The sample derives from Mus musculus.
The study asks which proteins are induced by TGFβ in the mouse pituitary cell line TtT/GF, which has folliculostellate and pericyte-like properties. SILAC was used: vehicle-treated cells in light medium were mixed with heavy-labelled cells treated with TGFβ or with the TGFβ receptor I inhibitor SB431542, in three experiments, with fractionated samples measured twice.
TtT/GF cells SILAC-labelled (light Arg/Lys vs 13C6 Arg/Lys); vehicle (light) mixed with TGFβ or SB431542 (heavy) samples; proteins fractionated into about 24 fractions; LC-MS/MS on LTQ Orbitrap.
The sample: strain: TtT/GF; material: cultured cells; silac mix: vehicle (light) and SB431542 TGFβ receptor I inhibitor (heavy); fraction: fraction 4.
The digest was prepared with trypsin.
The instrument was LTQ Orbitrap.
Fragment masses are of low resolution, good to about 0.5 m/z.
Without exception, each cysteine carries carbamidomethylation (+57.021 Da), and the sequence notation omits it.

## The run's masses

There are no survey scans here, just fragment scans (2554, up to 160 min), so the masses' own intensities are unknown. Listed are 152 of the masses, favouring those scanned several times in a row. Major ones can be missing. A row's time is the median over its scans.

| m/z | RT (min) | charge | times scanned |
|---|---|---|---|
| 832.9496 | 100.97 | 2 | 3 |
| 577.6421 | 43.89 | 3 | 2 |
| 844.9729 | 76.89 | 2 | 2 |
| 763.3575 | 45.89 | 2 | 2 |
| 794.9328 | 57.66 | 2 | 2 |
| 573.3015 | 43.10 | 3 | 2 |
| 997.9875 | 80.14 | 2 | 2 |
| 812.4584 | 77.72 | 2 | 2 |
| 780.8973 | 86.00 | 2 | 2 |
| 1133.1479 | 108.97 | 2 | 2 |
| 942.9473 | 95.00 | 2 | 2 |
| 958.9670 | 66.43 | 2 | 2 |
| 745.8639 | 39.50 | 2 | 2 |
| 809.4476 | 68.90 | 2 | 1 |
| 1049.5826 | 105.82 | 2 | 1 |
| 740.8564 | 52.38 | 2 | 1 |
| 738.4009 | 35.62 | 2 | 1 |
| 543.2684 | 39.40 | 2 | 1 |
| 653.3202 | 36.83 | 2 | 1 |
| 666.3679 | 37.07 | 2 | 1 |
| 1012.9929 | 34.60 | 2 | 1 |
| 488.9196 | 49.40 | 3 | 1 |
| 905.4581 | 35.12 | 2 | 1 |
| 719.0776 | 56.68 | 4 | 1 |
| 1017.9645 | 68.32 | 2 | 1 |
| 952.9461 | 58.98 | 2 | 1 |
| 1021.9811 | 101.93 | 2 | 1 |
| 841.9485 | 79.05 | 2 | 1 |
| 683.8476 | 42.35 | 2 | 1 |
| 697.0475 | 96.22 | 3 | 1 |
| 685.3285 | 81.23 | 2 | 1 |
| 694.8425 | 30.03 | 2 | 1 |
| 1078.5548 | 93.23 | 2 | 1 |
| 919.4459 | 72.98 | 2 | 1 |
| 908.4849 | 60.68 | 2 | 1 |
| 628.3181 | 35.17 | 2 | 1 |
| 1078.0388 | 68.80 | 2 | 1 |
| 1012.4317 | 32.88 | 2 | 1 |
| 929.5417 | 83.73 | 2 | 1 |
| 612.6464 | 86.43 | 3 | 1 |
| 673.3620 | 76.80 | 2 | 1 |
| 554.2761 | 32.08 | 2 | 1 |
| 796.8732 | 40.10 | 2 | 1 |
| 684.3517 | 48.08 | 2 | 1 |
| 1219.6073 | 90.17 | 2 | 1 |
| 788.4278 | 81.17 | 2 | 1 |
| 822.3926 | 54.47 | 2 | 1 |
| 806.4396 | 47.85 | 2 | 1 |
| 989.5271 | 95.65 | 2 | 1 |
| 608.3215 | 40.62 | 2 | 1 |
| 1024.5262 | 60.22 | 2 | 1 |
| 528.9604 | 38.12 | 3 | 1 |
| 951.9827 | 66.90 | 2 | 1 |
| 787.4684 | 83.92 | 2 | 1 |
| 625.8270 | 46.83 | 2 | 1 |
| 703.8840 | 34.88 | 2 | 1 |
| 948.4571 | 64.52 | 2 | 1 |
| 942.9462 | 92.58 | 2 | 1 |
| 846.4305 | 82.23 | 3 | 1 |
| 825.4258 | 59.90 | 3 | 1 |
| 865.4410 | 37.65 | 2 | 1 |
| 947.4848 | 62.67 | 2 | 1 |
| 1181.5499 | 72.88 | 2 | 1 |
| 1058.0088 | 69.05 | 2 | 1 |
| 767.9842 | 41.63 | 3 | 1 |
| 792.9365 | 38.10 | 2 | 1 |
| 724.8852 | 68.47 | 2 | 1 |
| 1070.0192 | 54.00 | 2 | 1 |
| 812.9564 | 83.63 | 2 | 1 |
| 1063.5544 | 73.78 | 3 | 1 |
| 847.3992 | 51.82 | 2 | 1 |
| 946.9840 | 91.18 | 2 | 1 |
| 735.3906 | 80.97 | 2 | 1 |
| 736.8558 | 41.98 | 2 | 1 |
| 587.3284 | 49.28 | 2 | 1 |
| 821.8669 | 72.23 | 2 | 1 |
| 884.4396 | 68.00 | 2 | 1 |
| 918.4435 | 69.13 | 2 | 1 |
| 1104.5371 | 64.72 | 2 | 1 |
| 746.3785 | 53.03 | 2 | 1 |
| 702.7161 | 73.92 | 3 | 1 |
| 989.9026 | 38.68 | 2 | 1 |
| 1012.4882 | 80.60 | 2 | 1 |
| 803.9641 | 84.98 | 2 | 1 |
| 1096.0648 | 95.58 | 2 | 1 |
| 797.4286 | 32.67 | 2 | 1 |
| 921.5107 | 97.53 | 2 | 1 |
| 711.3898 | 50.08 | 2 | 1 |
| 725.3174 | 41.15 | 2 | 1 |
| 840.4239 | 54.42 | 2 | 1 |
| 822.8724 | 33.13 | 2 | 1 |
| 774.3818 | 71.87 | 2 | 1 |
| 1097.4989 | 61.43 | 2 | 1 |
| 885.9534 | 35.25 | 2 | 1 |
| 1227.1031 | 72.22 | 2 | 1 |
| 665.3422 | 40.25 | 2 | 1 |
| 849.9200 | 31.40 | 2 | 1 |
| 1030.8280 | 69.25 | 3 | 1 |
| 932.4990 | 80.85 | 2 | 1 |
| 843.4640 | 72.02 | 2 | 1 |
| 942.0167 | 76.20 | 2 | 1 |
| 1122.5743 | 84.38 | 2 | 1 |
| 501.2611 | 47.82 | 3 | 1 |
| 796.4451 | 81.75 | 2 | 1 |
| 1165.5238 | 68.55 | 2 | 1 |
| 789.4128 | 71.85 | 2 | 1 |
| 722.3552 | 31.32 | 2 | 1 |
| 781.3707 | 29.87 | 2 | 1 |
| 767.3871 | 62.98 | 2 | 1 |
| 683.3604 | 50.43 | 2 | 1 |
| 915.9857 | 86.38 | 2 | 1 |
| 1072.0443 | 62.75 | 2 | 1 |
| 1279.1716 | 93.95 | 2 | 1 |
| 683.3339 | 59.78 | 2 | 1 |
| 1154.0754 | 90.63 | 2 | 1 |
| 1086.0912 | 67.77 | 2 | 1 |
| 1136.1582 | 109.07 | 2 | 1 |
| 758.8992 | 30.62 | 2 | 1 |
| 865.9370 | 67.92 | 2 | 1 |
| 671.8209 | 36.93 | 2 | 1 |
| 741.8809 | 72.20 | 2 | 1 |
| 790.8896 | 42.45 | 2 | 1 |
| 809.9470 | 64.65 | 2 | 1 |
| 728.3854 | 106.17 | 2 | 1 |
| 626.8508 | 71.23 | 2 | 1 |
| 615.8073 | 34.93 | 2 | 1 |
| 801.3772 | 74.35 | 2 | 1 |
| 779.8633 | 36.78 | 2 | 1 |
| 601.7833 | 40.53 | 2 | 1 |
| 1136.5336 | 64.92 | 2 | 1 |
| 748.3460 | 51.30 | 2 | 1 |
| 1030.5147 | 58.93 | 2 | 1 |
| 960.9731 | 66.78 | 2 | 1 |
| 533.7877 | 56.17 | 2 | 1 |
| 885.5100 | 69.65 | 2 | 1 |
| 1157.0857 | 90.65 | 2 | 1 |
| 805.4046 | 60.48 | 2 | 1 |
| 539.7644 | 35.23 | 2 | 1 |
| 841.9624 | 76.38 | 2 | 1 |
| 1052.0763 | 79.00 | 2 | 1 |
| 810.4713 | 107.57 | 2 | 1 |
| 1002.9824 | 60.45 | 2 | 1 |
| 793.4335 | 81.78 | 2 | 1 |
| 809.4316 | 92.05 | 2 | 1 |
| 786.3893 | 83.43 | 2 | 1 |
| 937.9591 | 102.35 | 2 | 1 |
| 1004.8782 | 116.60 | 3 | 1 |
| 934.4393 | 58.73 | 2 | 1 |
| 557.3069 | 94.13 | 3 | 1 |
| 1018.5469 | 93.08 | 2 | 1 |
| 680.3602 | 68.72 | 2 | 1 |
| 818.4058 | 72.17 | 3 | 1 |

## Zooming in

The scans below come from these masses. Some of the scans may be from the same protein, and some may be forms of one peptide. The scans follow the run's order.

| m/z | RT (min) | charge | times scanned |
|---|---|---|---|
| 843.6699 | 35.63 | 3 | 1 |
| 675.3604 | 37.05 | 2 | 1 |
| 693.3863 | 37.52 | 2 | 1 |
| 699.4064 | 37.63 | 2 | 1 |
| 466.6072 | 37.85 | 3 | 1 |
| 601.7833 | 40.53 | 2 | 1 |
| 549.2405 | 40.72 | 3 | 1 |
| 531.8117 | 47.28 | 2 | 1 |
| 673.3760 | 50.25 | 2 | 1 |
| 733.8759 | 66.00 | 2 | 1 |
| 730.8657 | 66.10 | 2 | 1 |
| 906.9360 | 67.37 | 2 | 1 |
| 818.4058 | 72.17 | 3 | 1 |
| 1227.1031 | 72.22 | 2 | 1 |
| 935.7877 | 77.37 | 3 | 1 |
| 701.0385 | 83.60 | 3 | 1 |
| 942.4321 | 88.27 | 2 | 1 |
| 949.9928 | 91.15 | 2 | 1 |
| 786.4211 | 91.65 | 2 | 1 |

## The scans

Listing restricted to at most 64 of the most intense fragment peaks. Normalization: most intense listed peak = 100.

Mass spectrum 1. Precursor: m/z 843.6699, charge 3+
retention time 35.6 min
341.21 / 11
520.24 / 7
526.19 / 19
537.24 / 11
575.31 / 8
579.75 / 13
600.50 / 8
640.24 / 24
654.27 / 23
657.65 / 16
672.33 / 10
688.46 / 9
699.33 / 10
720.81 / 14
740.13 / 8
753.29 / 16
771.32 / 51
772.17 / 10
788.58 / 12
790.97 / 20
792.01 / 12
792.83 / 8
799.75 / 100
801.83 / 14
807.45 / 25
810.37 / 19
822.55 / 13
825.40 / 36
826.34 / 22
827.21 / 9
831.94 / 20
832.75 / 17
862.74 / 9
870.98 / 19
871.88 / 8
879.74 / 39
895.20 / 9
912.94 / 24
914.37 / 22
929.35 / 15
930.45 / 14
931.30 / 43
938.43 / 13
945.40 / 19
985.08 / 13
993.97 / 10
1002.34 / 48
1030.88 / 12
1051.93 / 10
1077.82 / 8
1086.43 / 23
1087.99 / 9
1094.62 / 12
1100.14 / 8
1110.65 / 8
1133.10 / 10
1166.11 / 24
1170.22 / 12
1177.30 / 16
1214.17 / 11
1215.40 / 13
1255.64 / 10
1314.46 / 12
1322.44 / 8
Putative peptide: HCQDIDECQQGNLCMNGQCR(+6.02)
Estimated probability: 0.99
Fragment assignments:
- 799.75: b13^2+
- 771.32: y6
- 1002.34: b16^2+
- 931.30: y7
- 879.74: b14^2+
- 1166.11: b19-H2O^2+
- 640.24: y5
- 654.27: b5
- 790.97: b13-H2O^2+
- 870.98: b14-H2O^2+
- 526.19: y4
- 945.40: b15^2+
- 753.29: y6-H2O
- 657.65: b10^2+
- 1215.40: y10
- 938.43: y15^2+
- 579.75: y9^2+
- 1314.46: b10
- 1030.88: b17^2+
- 341.21: y2
- 772.17: y6 iso1
- 672.33: y11^2+

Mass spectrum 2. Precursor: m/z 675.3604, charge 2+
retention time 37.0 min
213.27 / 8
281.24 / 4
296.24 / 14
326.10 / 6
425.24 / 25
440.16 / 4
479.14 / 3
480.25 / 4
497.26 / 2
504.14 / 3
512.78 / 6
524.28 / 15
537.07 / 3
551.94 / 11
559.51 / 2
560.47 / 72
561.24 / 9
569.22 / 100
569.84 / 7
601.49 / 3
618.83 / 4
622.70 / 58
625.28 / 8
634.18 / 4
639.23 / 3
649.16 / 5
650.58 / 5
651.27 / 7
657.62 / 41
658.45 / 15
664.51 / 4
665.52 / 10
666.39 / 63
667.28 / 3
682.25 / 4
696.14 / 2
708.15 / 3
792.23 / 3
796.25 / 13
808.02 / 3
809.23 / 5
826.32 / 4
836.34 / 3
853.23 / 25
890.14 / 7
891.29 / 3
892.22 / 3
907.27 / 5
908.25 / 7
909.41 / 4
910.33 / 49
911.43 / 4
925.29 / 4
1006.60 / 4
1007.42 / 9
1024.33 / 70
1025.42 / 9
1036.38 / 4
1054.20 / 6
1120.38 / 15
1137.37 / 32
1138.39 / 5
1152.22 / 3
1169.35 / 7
Putative peptide: LVINGGNGTVEDR(+6.02)
Estimated probability: 0.99
Fragment assignments:
- 569.22: y11^2+
- 560.47: y11-H2O^2+
- 1024.33: y10
- 666.39: prec-H2O^2+
- 910.33: y9
- 1137.37: y11
- 853.23: y8
- 425.24: y3
- 524.28: y4
- 1120.38: y11-NH3
- 296.24: y2
- 796.25: y7
- 1025.42: y10 iso1
- 1007.42: y10-NH3
- 213.27: b2
- 625.28: y5
- 651.27: b7-NH3
- 512.78: y10^2+
- 326.10: b3
- 1138.39: y11 iso1
- 911.43: y9 iso1
- 1036.38: b11-H2O
- 682.25: y6
- 618.83: y12^2+
- 440.16: b4
- 480.25: b5-NH3
- 826.32: b9
- 479.14: b5-H2O
- 836.34: y8-NH3
- 497.26: b5

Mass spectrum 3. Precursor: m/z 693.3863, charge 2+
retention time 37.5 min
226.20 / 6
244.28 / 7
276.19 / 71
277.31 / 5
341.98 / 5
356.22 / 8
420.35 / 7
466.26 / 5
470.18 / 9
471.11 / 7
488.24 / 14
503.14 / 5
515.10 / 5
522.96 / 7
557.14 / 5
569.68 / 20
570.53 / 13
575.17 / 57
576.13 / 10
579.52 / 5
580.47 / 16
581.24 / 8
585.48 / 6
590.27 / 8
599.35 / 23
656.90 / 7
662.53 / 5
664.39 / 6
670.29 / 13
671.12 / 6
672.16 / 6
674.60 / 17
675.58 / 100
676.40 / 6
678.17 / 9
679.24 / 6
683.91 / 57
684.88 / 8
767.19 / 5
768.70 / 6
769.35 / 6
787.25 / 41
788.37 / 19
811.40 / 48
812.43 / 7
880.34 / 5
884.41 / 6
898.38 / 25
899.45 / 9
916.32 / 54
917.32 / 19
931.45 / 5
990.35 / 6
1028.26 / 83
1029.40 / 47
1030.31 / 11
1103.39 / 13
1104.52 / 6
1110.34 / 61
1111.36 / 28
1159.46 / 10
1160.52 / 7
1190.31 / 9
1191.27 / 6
Putative peptide: LIDKEVISPDTR
Estimated probability: 0.99
Fragment assignments:
- 276.19: y2
- 1110.34: b10
- 683.91: prec-H2O^2+
- 575.17: y5
- 916.32: y8
- 811.40: b7
- 787.25: y7
- 1111.36: b10 iso1
- 898.38: b8
- 599.35: b5
- 788.37: y7 iso1
- 917.32: y8 iso1
- 580.47: y10^2+
- 488.24: y4
- 670.29: y6-H2O or a6
- 576.13: y5 iso1
- 1159.46: y10
- 470.18: b4
- 899.45: b8 iso1
- 1160.52: y10 iso1
- 812.43: b7 iso1
- 769.35: y7-H2O
- 880.34: b8-H2O
- 341.98: b3
- 557.14: y5-H2O

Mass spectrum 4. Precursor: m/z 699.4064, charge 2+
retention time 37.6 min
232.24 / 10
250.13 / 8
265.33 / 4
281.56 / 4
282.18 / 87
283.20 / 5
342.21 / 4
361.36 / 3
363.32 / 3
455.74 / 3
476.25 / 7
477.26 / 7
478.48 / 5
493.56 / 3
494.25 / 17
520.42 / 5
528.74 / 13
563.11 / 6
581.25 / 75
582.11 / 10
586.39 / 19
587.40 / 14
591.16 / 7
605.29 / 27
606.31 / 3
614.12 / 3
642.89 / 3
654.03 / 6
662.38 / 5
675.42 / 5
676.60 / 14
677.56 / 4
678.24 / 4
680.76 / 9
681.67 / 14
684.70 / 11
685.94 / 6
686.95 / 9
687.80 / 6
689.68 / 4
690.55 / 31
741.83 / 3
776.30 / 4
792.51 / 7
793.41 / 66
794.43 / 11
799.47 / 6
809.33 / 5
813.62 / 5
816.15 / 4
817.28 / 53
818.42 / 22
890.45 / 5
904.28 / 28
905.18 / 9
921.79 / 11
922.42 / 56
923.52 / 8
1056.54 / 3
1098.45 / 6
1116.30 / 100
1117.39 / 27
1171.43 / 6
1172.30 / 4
Compared with scan 3, this peptide measures about 12.04 Da heavier. The peaks in common include scan 3's b3. Moved by the same mass, divided by the ion's charge: that scan's y10 to 1171.43, y10^2+ to 586.39.
Putative peptide: LIDK(+6.02)EVISPDTR(+6.02)
Estimated probability: 0.99
Fragment assignments:
- 1116.30: b10
- 282.18: y2
- 581.25: y5
- 793.41: y7
- 922.42: y8
- 817.28: b7
- 690.55: prec-H2O^2+
- 904.28: b8 or y8-H2O
- 605.29: b5
- 1117.39: b10 iso1
- 818.42: b7 iso1
- 586.39: y10^2+
- 494.25: y4
- 528.74: y9^2+
- 794.43: y7 iso1
- 582.11: y5 iso1
- 923.52: y8 iso1
- 1171.43: y10
- 1098.45: b10-H2O
- 799.47: b7-H2O
- 1172.30: y10 iso1
- 776.30: y7-NH3
- 342.21: b3
- 1056.54: y9
- 606.31: b5 iso1
- 642.89: y11^2+

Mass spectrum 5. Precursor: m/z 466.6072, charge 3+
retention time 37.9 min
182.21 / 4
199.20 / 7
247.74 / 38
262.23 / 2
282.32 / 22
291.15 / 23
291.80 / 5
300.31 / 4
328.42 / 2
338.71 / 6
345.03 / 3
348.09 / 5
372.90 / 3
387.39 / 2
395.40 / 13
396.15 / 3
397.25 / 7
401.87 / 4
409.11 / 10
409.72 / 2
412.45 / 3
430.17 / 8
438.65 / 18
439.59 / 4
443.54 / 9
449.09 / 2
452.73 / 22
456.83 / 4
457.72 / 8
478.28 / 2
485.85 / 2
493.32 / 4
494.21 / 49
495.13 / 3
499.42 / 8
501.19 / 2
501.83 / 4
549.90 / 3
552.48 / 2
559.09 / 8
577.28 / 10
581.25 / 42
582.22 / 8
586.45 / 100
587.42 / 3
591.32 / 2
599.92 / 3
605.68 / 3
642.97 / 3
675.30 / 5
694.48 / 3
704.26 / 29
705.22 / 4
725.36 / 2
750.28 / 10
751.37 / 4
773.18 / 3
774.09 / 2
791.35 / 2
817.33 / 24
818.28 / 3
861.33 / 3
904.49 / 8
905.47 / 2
The same neutral mass as scan 4, in a different charge state and at about the same time. The peaks in common include that scan's b7, y2, y4, y5, y10^2+ and y11^2+.
Putative peptide: LIDK(+6.02)EVISPDTR(+6.02)
Estimated probability: 0.99
Fragment assignments:
- 586.45: y10^2+
- 494.21: y4
- 581.25: y5
- 247.74: y4^2+
- 704.26: b6
- 817.33: b7
- 291.15: y5^2+
- 452.73: b8^2+ or y8-H2O^2+
- 282.32: y2
- 409.11: b7^2+
- 577.28: a5 or y10-H2O^2+
- 904.49: b8
- 582.22: y5 iso1
- 705.22: b6 iso1
- 495.13: y4 iso1
- 642.97: y11^2+
- 818.28: b7 iso1
- 694.48: y6
- 905.47: b8 iso1

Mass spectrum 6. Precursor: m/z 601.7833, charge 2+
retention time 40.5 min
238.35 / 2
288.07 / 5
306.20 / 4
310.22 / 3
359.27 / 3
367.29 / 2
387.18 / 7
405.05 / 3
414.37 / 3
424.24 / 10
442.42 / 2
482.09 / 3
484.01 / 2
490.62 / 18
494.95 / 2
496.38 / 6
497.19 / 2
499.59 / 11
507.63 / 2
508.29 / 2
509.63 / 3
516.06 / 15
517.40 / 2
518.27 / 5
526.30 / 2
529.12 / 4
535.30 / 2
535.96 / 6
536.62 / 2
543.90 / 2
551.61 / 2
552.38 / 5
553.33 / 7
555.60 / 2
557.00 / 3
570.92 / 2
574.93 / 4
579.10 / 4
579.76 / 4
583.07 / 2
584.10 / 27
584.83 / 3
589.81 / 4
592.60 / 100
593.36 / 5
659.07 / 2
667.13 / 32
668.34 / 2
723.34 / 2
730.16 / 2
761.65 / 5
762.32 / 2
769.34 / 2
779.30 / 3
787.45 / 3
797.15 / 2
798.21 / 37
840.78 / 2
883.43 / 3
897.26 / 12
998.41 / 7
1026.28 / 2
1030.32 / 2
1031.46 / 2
Putative peptide: GFTVMNENER(+6.02)
Estimated probability: 0.99
Fragment assignments:
- 592.60: prec-H2O^2+
- 798.21: y6
- 667.13: y5
- 490.62: y8-H2O^2+
- 897.26: y7
- 499.59: y8^2+
- 424.24: y3
- 998.41: y8
- 387.18: b4-H2O
- 553.33: y4
- 518.27: b5-H2O
- 288.07: b3-H2O
- 306.20: b3
- 310.22: y2
- 405.05: b4
- 779.30: b7
- 762.32: b7-NH3

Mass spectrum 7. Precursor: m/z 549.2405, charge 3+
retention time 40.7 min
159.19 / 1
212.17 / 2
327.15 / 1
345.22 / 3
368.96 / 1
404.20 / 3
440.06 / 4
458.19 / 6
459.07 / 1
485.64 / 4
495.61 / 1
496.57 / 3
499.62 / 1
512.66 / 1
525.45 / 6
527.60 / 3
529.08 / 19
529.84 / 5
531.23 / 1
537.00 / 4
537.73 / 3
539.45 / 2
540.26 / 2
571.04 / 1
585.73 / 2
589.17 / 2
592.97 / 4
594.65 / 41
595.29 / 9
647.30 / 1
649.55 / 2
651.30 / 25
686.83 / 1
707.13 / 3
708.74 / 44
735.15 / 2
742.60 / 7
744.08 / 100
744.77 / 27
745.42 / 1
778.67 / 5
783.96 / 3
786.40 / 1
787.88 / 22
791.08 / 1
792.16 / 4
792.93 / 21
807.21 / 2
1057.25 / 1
Putative peptide: ASADLMSYCEEHAR(+6.02)
Estimated probability: 0.99
Fragment assignments:
- 744.08: y12^2+
- 708.74: y11^2+
- 594.65: y9^2+
- 651.30: y10^2+
- 787.88: y13^2+
- 529.08: y8^2+
- 458.19: b5
- 485.64: y7^2+
- 496.57: y12^3+
- 345.22: b4
- 404.20: y6^2+
- 589.17: b6
- 459.07: b5 iso1

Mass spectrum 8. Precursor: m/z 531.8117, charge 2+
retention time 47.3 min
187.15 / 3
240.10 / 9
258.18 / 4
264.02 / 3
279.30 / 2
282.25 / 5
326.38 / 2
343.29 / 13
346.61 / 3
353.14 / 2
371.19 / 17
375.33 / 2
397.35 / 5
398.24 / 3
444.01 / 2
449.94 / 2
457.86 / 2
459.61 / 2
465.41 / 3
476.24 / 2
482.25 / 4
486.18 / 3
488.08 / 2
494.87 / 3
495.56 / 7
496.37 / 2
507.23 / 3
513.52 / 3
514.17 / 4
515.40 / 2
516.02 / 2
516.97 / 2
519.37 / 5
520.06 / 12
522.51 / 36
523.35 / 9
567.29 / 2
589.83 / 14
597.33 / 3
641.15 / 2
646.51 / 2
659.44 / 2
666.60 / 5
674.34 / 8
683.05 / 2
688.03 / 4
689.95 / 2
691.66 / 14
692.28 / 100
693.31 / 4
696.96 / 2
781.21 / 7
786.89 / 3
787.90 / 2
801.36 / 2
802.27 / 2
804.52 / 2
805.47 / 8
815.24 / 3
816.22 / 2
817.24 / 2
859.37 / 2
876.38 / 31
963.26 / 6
Putative peptide: VSALPVVDEK(+6.02)
Estimated probability: 0.99
Fragment assignments:
- 692.28: y6
- 522.51: prec-H2O^2+
- 876.38: y8
- 371.19: b4
- 343.29: a4
- 240.10: b3-H2O
- 674.34: y6-H2O
- 805.47: y7
- 666.60: b7
- 397.35: y3
- 282.25: y2
- 258.18: b3
- 693.31: y6 iso1
- 482.25: y9^2+
- 187.15: b2
- 353.14: b4-H2O

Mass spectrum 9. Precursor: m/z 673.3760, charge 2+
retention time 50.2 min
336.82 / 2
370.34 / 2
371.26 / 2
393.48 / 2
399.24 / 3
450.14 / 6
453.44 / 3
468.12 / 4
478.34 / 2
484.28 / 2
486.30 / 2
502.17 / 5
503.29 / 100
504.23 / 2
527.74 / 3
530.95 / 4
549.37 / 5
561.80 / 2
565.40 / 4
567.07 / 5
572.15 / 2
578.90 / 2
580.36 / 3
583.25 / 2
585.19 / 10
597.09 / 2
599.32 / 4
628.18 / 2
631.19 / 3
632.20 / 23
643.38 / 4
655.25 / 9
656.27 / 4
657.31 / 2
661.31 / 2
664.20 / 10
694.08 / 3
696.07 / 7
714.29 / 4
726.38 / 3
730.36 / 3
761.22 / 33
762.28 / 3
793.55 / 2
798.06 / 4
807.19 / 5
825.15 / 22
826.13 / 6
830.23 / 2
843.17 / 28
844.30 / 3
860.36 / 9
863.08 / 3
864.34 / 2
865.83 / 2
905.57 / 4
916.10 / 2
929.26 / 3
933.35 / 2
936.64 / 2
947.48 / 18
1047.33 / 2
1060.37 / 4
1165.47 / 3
Putative peptide: VSVISVEEPPQR(+6.02)
Estimated probability: 0.99
Fragment assignments:
- 503.29: y4
- 761.22: y6
- 843.17: b8
- 632.20: y5
- 825.15: b8-H2O
- 947.48: y8
- 664.20: prec-H2O^2+
- 585.19: b6
- 860.36: y7
- 826.13: b8-H2O iso1
- 567.07: b6-H2O
- 1060.37: y9
- 468.12: b5-H2O
- 714.29: b7
- 762.28: y6 iso1
- 1165.47: b11
- 929.26: y8-H2O
- 399.24: b4
- 844.30: b8 iso1
- 371.26: a4
- 504.23: y4 iso1

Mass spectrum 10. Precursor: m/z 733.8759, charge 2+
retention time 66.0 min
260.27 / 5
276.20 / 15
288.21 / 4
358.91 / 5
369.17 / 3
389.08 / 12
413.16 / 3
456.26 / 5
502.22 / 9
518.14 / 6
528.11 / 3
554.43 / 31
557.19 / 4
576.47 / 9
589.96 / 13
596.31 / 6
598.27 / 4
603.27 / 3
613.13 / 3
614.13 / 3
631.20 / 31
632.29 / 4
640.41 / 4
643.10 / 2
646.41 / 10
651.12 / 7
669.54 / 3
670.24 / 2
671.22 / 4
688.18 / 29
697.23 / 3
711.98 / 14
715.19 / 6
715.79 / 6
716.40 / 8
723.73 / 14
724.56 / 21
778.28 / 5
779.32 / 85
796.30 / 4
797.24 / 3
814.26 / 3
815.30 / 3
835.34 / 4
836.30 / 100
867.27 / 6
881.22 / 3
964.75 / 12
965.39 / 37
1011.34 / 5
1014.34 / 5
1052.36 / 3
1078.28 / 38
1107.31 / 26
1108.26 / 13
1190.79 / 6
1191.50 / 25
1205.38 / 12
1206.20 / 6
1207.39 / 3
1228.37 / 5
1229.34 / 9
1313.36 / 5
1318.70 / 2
Putative peptide: FQILEGPPESMGR(+6.02)
Estimated probability: 0.99
Fragment assignments:
- 836.30: y8
- 779.32: y7
- 1078.28: y10
- 965.39: y9
- 631.20: b5
- 688.18: b6
- 1191.50: y11
- 724.56: prec-H2O^2+
- 276.20: b2
- 389.08: b3
- 502.22: b4
- 1229.34: b11
- 596.31: y11^2+
- 1011.34: b9
- 456.26: y4
- 671.22: b6-NH3
- 632.29: b5 iso1
- 613.13: b5-H2O
- 369.17: y3
- 603.27: a5
- 670.24: b6-H2O

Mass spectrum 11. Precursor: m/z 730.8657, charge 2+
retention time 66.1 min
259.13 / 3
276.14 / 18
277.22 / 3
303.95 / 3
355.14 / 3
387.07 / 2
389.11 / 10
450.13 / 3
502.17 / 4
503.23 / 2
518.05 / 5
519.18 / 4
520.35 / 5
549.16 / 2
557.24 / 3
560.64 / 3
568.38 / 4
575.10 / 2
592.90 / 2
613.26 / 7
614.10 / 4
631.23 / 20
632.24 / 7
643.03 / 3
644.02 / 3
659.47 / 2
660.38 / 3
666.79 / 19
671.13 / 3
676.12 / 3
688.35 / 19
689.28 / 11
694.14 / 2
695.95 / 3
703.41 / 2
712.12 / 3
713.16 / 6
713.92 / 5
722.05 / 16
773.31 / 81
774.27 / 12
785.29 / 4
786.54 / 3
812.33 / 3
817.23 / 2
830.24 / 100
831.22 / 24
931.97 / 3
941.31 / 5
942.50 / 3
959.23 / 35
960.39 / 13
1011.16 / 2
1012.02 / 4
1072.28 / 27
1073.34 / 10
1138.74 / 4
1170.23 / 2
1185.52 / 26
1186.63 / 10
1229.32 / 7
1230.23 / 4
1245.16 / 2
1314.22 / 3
Relative to scan 10, the neutral mass is about 6.02 Da lighter. Recurring here: scan 10's b2, b3, b4, b5 and b6. Moved by the same mass: scan 10's y4 to 450.13, y7 to 773.31, y8 to 830.24, y9 to 959.23, y10 to 1072.28.
Putative peptide: FQILEGPPESMGR
Estimated probability: 0.99
Fragment assignments:
- 830.24: y8
- 773.31: y7
- 959.23: y9
- 1072.28: y10
- 1185.52: y11
- 831.22: y8 iso1
- 631.23: b5
- 688.35: b6
- 276.14: b2
- 722.05: prec-H2O^2+
- 960.39: y9 iso1
- 774.27: y7 iso1
- 1073.34: y10 iso1
- 389.11: b3
- 1186.63: y11 iso1
- 632.24: b5 iso1
- 613.26: b5-H2O
- 941.31: y9-H2O
- 502.17: b4
- 785.29: b7
- 450.13: y4
- 259.13: b2-NH3
- 671.13: b6-NH3
- 942.50: y9-H2O iso1
- 676.12: y6
- 812.33: y8-H2O
- 387.07: y7^2+

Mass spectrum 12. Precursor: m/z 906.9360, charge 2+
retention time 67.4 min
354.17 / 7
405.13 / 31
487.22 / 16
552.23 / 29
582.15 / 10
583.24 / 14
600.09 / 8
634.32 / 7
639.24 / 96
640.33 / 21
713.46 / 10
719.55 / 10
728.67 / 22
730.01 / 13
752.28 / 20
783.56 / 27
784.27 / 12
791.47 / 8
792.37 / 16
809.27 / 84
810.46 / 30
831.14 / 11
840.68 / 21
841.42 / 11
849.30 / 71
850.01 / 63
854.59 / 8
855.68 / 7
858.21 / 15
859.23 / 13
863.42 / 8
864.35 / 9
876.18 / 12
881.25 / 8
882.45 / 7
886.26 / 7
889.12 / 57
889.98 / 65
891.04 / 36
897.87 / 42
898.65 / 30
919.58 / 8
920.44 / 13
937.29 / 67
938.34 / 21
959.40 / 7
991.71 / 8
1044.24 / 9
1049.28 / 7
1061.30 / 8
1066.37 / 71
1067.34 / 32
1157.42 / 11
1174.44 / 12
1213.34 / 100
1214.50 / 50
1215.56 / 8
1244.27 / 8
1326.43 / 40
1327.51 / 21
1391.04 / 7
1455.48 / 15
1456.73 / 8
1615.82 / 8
Putative peptide: DNQELFEQGLSFSHR(+6.02)
Estimated probability: 0.99
Fragment assignments:
- 1213.34: y10
- 639.24: y5
- 809.27: y7
- 849.30: y14^2+
- 1066.37: y9
- 937.29: y8
- 1214.50: y10 iso1
- 897.87: prec-H2O^2+
- 1326.43: y11
- 1067.34: y9 iso1
- 405.13: y3
- 810.46: y7 iso1
- 552.23: y4
- 728.67: y12^2+
- 938.34: y8 iso1
- 1327.51: y11 iso1
- 640.33: y5 iso1
- 752.28: y6
- 792.37: y13^2+ or y7-NH3
- 487.22: b4
- 858.21: b7-H2O
- 1455.48: y12
- 583.24: b5-NH3
- 730.01: b6-NH3
- 1174.44: b10
- 876.18: b7
- 1157.42: b10-NH3
- 582.15: b5-H2O
- 1044.24: b9-NH3
- 1244.27: b11-NH3
- 600.09: b5
- 1061.30: b9
- 919.58: y8-H2O
- 791.47: y7-H2O
- 1049.28: y9-NH3

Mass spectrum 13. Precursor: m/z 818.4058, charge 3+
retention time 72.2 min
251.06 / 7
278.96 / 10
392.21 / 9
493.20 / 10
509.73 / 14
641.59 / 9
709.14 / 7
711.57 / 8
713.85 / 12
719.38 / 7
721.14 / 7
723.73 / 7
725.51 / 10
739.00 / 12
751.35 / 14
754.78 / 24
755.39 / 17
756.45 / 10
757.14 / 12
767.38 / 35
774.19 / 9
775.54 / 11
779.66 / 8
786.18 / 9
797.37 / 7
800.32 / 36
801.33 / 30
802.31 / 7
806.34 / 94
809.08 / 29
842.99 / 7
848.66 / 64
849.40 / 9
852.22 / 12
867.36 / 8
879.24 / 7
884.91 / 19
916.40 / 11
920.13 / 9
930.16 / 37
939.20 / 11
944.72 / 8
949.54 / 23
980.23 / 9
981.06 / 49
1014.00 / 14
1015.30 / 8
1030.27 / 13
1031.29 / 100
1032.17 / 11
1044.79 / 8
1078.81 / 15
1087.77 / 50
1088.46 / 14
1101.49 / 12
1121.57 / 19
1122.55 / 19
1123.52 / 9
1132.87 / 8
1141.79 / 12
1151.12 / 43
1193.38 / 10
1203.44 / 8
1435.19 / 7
Putative peptide: DYLTTYYSFHSGPVAEQEIVK(+6.02)
Estimated probability: 0.99
Fragment assignments:
- 1031.29: y18^2+
- 848.66: y15^2+
- 1087.77: y19^2+
- 981.06: y17^2+
- 1151.12: b20^2+
- 930.16: y16^2+
- 509.73: y9^2+
- 751.35: y6
- 1101.49: b19^2+
- 757.14: b6
- 852.22: b15^2+
- 916.40: b16^2+
- 278.96: b2
- 493.20: b4
- 392.21: b3
- 641.59: y12-H2O^2+
- 1044.79: b18^2+
- 723.73: y13^2+
- 842.99: b15-H2O^2+
- 251.06: a2

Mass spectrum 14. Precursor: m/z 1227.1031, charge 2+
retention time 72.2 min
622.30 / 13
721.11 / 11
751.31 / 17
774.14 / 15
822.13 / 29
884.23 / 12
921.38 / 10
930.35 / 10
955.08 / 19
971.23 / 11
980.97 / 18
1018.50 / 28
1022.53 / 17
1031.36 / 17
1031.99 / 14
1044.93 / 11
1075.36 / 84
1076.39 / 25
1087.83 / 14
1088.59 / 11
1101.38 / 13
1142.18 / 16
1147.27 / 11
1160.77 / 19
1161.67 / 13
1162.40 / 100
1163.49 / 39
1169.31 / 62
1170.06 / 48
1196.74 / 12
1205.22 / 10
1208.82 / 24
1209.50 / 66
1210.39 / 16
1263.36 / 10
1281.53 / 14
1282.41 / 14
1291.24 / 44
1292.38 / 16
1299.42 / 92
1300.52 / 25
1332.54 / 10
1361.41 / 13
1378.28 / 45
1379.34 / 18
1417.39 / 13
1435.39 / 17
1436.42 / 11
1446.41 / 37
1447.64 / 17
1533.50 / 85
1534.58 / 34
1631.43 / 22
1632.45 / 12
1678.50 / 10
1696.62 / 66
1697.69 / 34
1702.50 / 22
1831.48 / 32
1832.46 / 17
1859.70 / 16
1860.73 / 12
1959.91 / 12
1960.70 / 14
The same neutral mass as scan 13, in a different charge state and at about the same time. Shared peaks include that scan's b18^2+, b19^2+, y16^2+, y17^2+, y18^2+ and y19^2+.
Putative peptide: DYLTTYYSFHSGPVAEQEIVK(+6.02)
Estimated probability: 0.99
Fragment assignments:
- 1162.40: y11
- 1299.42: y12
- 1533.50: y14
- 1075.36: y10
- 1696.62: y15
- 1169.31: y20^2+
- 1378.28: b11
- 1291.24: b10
- 1163.49: y11 iso1
- 1446.41: y13
- 1534.58: y14 iso1
- 1697.69: y15 iso1
- 1831.48: b16
- 822.13: y7
- 1076.39: y10 iso1
- 1300.52: y12 iso1
- 1631.43: b14
- 1702.50: b15
- 980.97: y17^2+
- 1379.34: b11 iso1
- 1031.36: y18^2+
- 1832.46: b16 iso1
- 1435.39: b12
- 1292.38: b10 iso1
- 1859.70: y16
- 1282.41: y12-NH3
- 1087.83: y19^2+
- 1960.70: y17
- 1417.39: b12-H2O
- 1101.38: b19^2+
- 1860.73: y16 iso1
- 1632.45: b14 iso1
- 1436.42: b12 iso1
- 1044.93: b18^2+
- 921.38: y8 or y16-H2O^2+
- 930.35: y16^2+

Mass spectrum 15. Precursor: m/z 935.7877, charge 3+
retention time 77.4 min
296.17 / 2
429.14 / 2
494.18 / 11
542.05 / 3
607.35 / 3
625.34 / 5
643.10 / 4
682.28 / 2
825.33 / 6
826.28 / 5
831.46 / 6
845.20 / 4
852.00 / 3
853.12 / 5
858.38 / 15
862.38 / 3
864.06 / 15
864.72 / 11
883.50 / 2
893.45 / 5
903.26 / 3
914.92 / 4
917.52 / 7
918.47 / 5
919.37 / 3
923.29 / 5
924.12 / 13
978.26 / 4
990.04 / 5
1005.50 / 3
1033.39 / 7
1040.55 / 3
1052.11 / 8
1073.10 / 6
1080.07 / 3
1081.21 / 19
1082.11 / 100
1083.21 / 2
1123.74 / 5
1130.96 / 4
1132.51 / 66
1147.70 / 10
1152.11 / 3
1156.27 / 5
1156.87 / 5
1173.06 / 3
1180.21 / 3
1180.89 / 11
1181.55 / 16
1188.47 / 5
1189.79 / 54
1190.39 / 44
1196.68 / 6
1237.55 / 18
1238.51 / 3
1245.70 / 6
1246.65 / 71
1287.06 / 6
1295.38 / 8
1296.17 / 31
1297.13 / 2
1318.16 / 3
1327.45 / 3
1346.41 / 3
Putative peptide: LTVIDTPGFGDHINNENCWQPIMK(+6.02)
Estimated probability: 0.99
Fragment assignments:
- 1082.11: y18^2+
- 1246.65: y21^2+
- 1132.51: y19^2+
- 1189.79: y20^2+
- 1296.17: y22^2+
- 1237.55: y21-H2O^2+
- 864.72: y22^3+
- 1180.89: y20-H2O^2+
- 494.18: y4
- 1147.70: b20-H2O^2+
- 1033.39: y17^2+
- 625.34: b6-H2O
- 862.38: b16^2+
- 296.17: b3-H2O

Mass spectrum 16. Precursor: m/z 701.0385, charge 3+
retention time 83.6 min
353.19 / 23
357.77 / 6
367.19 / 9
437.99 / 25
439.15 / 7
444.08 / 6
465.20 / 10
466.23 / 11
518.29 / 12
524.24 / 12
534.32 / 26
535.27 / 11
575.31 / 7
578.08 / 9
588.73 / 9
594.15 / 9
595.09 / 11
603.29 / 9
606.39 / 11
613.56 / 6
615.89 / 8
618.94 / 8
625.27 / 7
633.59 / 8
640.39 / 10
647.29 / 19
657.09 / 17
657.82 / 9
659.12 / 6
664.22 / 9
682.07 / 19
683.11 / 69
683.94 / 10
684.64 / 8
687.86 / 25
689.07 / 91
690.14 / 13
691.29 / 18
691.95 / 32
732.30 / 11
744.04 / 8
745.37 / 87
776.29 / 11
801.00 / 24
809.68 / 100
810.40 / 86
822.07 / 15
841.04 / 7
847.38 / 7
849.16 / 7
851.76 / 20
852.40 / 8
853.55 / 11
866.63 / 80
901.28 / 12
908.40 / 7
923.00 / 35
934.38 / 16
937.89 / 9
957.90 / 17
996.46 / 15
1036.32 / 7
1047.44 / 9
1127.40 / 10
Putative peptide: QQLLEDAQQLSDTLHSLR(+6.02)
Estimated probability: 0.99
Fragment assignments:
- 809.68: y14^2+
- 745.37: y13^2+
- 866.63: y15^2+
- 923.00: y16^2+
- 687.86: y12^2+
- 353.19: b3-NH3
- 934.38: y8
- 518.29: y4
- 524.24: y9^2+
- 466.23: b4-NH3
- 732.30: y6
- 465.20: b4-H2O
- 588.73: y10^2+
- 1047.44: y9
- 615.89: y16^3+
- 618.94: b11-H2O^2+
- 847.38: y7
- 575.31: b10-H2O^2+
- 908.40: b8-H2O
- 613.56: y5-H2O

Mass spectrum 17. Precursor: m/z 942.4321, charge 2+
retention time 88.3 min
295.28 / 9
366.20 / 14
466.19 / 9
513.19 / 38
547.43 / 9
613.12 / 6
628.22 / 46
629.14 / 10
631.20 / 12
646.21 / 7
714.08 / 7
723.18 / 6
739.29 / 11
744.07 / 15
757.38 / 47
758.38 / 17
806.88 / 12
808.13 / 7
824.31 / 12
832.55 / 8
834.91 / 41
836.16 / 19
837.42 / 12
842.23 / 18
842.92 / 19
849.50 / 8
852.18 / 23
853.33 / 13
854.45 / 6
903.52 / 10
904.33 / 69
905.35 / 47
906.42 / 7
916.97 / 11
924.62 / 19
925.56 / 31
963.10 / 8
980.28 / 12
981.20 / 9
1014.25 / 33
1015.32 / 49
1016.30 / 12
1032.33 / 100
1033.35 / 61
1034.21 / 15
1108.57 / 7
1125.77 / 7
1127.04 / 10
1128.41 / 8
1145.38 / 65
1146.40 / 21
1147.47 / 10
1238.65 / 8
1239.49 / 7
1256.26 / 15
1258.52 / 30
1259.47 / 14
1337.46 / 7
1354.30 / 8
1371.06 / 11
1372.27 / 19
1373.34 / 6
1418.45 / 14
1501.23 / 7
Putative peptide: YGMNCLIQFEDFANR(+6.02)
Estimated probability: 0.99
Fragment assignments:
- 1032.33: y8
- 904.33: y7
- 1145.38: y9
- 1033.35: y8 iso1
- 757.38: y6
- 905.35: y7 iso1
- 628.22: y5
- 513.19: y4
- 1258.52: y10
- 852.18: b7
- 1146.40: y9 iso1
- 758.38: y6 iso1
- 1256.26: b10
- 366.20: y3
- 1418.45: y11
- 1259.47: y10 iso1
- 853.33: b7 iso1
- 980.28: b8
- 824.31: a7
- 739.29: b6 or y6-H2O
- 629.14: y5 iso1
- 295.28: y2
- 466.19: b4
- 981.20: b8 iso1
- 1128.41: y9-NH3
- 963.10: b8-NH3
- 1354.30: b11-NH3
- 832.55: y13^2+

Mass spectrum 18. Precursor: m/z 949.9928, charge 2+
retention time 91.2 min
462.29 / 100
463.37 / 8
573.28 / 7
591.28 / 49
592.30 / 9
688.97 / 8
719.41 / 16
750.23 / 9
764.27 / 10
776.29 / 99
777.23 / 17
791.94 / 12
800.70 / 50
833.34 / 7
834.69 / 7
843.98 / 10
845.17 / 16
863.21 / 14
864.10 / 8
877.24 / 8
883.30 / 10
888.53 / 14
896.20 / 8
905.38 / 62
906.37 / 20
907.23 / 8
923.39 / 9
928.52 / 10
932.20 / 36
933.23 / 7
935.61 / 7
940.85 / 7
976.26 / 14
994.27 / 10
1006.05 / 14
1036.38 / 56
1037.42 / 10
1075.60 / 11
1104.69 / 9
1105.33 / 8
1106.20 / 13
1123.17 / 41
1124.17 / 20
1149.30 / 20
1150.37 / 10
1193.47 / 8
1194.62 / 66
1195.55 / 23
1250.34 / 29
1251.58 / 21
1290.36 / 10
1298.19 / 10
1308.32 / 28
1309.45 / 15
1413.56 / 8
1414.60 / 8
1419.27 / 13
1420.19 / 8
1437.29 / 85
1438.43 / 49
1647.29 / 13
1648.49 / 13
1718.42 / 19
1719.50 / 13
Putative peptide: LVSWYTLMEGQEPIAR(+6.02)
Estimated probability: 0.99
Fragment assignments:
- 462.29: y4
- 776.29: y7
- 1437.29: b12
- 905.38: y8
- 1036.38: y9
- 800.70: y13^2+
- 1438.43: b12 iso1
- 591.28: y5
- 1123.17: b9
- 1250.34: y11
- 1308.32: b11
- 1149.30: y10
- 1124.17: b9 iso1
- 906.37: y8 iso1
- 777.23: y7 iso1
- 719.41: y6
- 845.17: b7-H2O
- 1309.45: b11 iso1
- 863.21: b7
- 976.26: b8-H2O
- 843.98: y14^2+
- 1150.37: y10 iso1
- 994.27: b8
- 1037.42: y9 iso1
- 1290.36: b11-H2O
- 592.30: y5 iso1
- 750.23: b6
- 1413.56: y12
- 1105.33: b9-H2O
- 1414.60: y12 iso1
- 864.10: b7 iso1
- 463.37: y4 iso1
- 940.85: prec-H2O^2+
- 834.69: y14-H2O^2+
- 573.28: y5-H2O

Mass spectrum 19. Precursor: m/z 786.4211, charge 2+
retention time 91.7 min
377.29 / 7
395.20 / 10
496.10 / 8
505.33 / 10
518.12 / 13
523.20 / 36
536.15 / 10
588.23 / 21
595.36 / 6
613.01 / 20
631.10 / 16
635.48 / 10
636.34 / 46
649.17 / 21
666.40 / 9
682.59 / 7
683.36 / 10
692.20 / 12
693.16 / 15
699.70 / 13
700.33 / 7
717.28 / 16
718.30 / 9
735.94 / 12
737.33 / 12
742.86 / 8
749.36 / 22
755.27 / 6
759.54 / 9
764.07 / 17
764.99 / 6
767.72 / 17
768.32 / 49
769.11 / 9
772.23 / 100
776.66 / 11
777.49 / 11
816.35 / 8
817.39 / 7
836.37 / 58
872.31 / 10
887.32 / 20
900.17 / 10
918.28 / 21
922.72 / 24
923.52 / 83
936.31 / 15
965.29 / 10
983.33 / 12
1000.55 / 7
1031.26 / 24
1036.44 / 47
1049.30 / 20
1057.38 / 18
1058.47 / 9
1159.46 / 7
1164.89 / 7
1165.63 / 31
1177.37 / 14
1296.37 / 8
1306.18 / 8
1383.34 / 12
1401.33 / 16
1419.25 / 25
Putative peptide: TSSMEISSILQELK(+6.02)
Estimated probability: 0.99
Fragment assignments:
- 923.52: y8
- 836.37: y7
- 1036.44: y9
- 636.34: y5
- 523.20: y4
- 1165.63: y10
- 749.36: y6
- 649.17: b6
- 918.28: b9-H2O
- 1049.30: b10
- 631.10: b6-H2O
- 936.31: b9
- 1177.37: b11
- 518.12: b5-H2O
- 735.94: y13^2+
- 692.20: y12^2+
- 536.15: b5
- 395.20: y3
- 1159.46: b11-H2O

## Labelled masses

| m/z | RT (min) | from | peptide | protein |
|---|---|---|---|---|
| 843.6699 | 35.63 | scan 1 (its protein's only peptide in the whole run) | HCQDIDECQQGNLCMNGQCR(+6.02) | Ltbp1 (rests on one peptide) |
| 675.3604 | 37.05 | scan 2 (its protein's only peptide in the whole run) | LVINGGNGTVEDR(+6.02) | Cd44 (rests on one peptide) |
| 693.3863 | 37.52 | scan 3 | LIDKEVISPDTR | Cyb5r3 |
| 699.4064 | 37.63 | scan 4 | LIDK(+6.02)EVISPDTR(+6.02) | Cyb5r3 |
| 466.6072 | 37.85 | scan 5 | LIDK(+6.02)EVISPDTR(+6.02) | Cyb5r3 |
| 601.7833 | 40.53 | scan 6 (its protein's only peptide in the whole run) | GFTVMNENER(+6.02) | Pcyt1a (rests on one peptide) |
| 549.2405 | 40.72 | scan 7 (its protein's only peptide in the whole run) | ASADLMSYCEEHAR(+6.02) | Gng12 (rests on one peptide) |
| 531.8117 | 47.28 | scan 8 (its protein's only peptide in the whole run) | VSALPVVDEK(+6.02) | Prkag1 (rests on one peptide) |
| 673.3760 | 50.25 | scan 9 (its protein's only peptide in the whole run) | VSVISVEEPPQR(+6.02) | Etfb (rests on one peptide) |
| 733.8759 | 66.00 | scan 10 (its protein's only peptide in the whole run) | FQILEGPPESMGR(+6.02) | Gdi1 (rests on one peptide) |
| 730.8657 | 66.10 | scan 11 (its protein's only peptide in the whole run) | FQILEGPPESMGR | Gdi1 (rests on one peptide) |
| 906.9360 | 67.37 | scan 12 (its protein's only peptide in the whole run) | DNQELFEQGLSFSHR(+6.02) | Mrpl44 (rests on one peptide) |
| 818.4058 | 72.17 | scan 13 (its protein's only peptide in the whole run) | DYLTTYYSFHSGPVAEQEIVK(+6.02) | Inmt (rests on one peptide) |
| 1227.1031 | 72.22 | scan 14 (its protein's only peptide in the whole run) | DYLTTYYSFHSGPVAEQEIVK(+6.02) | Inmt (rests on one peptide) |
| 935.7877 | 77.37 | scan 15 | LTVIDTPGFGDHINNENCWQPIMK(+6.02) | Septin9 |
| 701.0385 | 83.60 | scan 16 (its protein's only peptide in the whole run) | QQLLEDAQQLSDTLHSLR(+6.02) | Chtf18 (rests on one peptide) |
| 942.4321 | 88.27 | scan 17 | YGMNCLIQFEDFANR(+6.02) | Me1 |
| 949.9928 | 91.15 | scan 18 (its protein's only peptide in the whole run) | LVSWYTLMEGQEPIAR(+6.02) | Usp15 (rests on one peptide) |
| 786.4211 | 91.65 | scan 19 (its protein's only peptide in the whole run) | TSSMEISSILQELK(+6.02) | Cep170 (rests on one peptide) |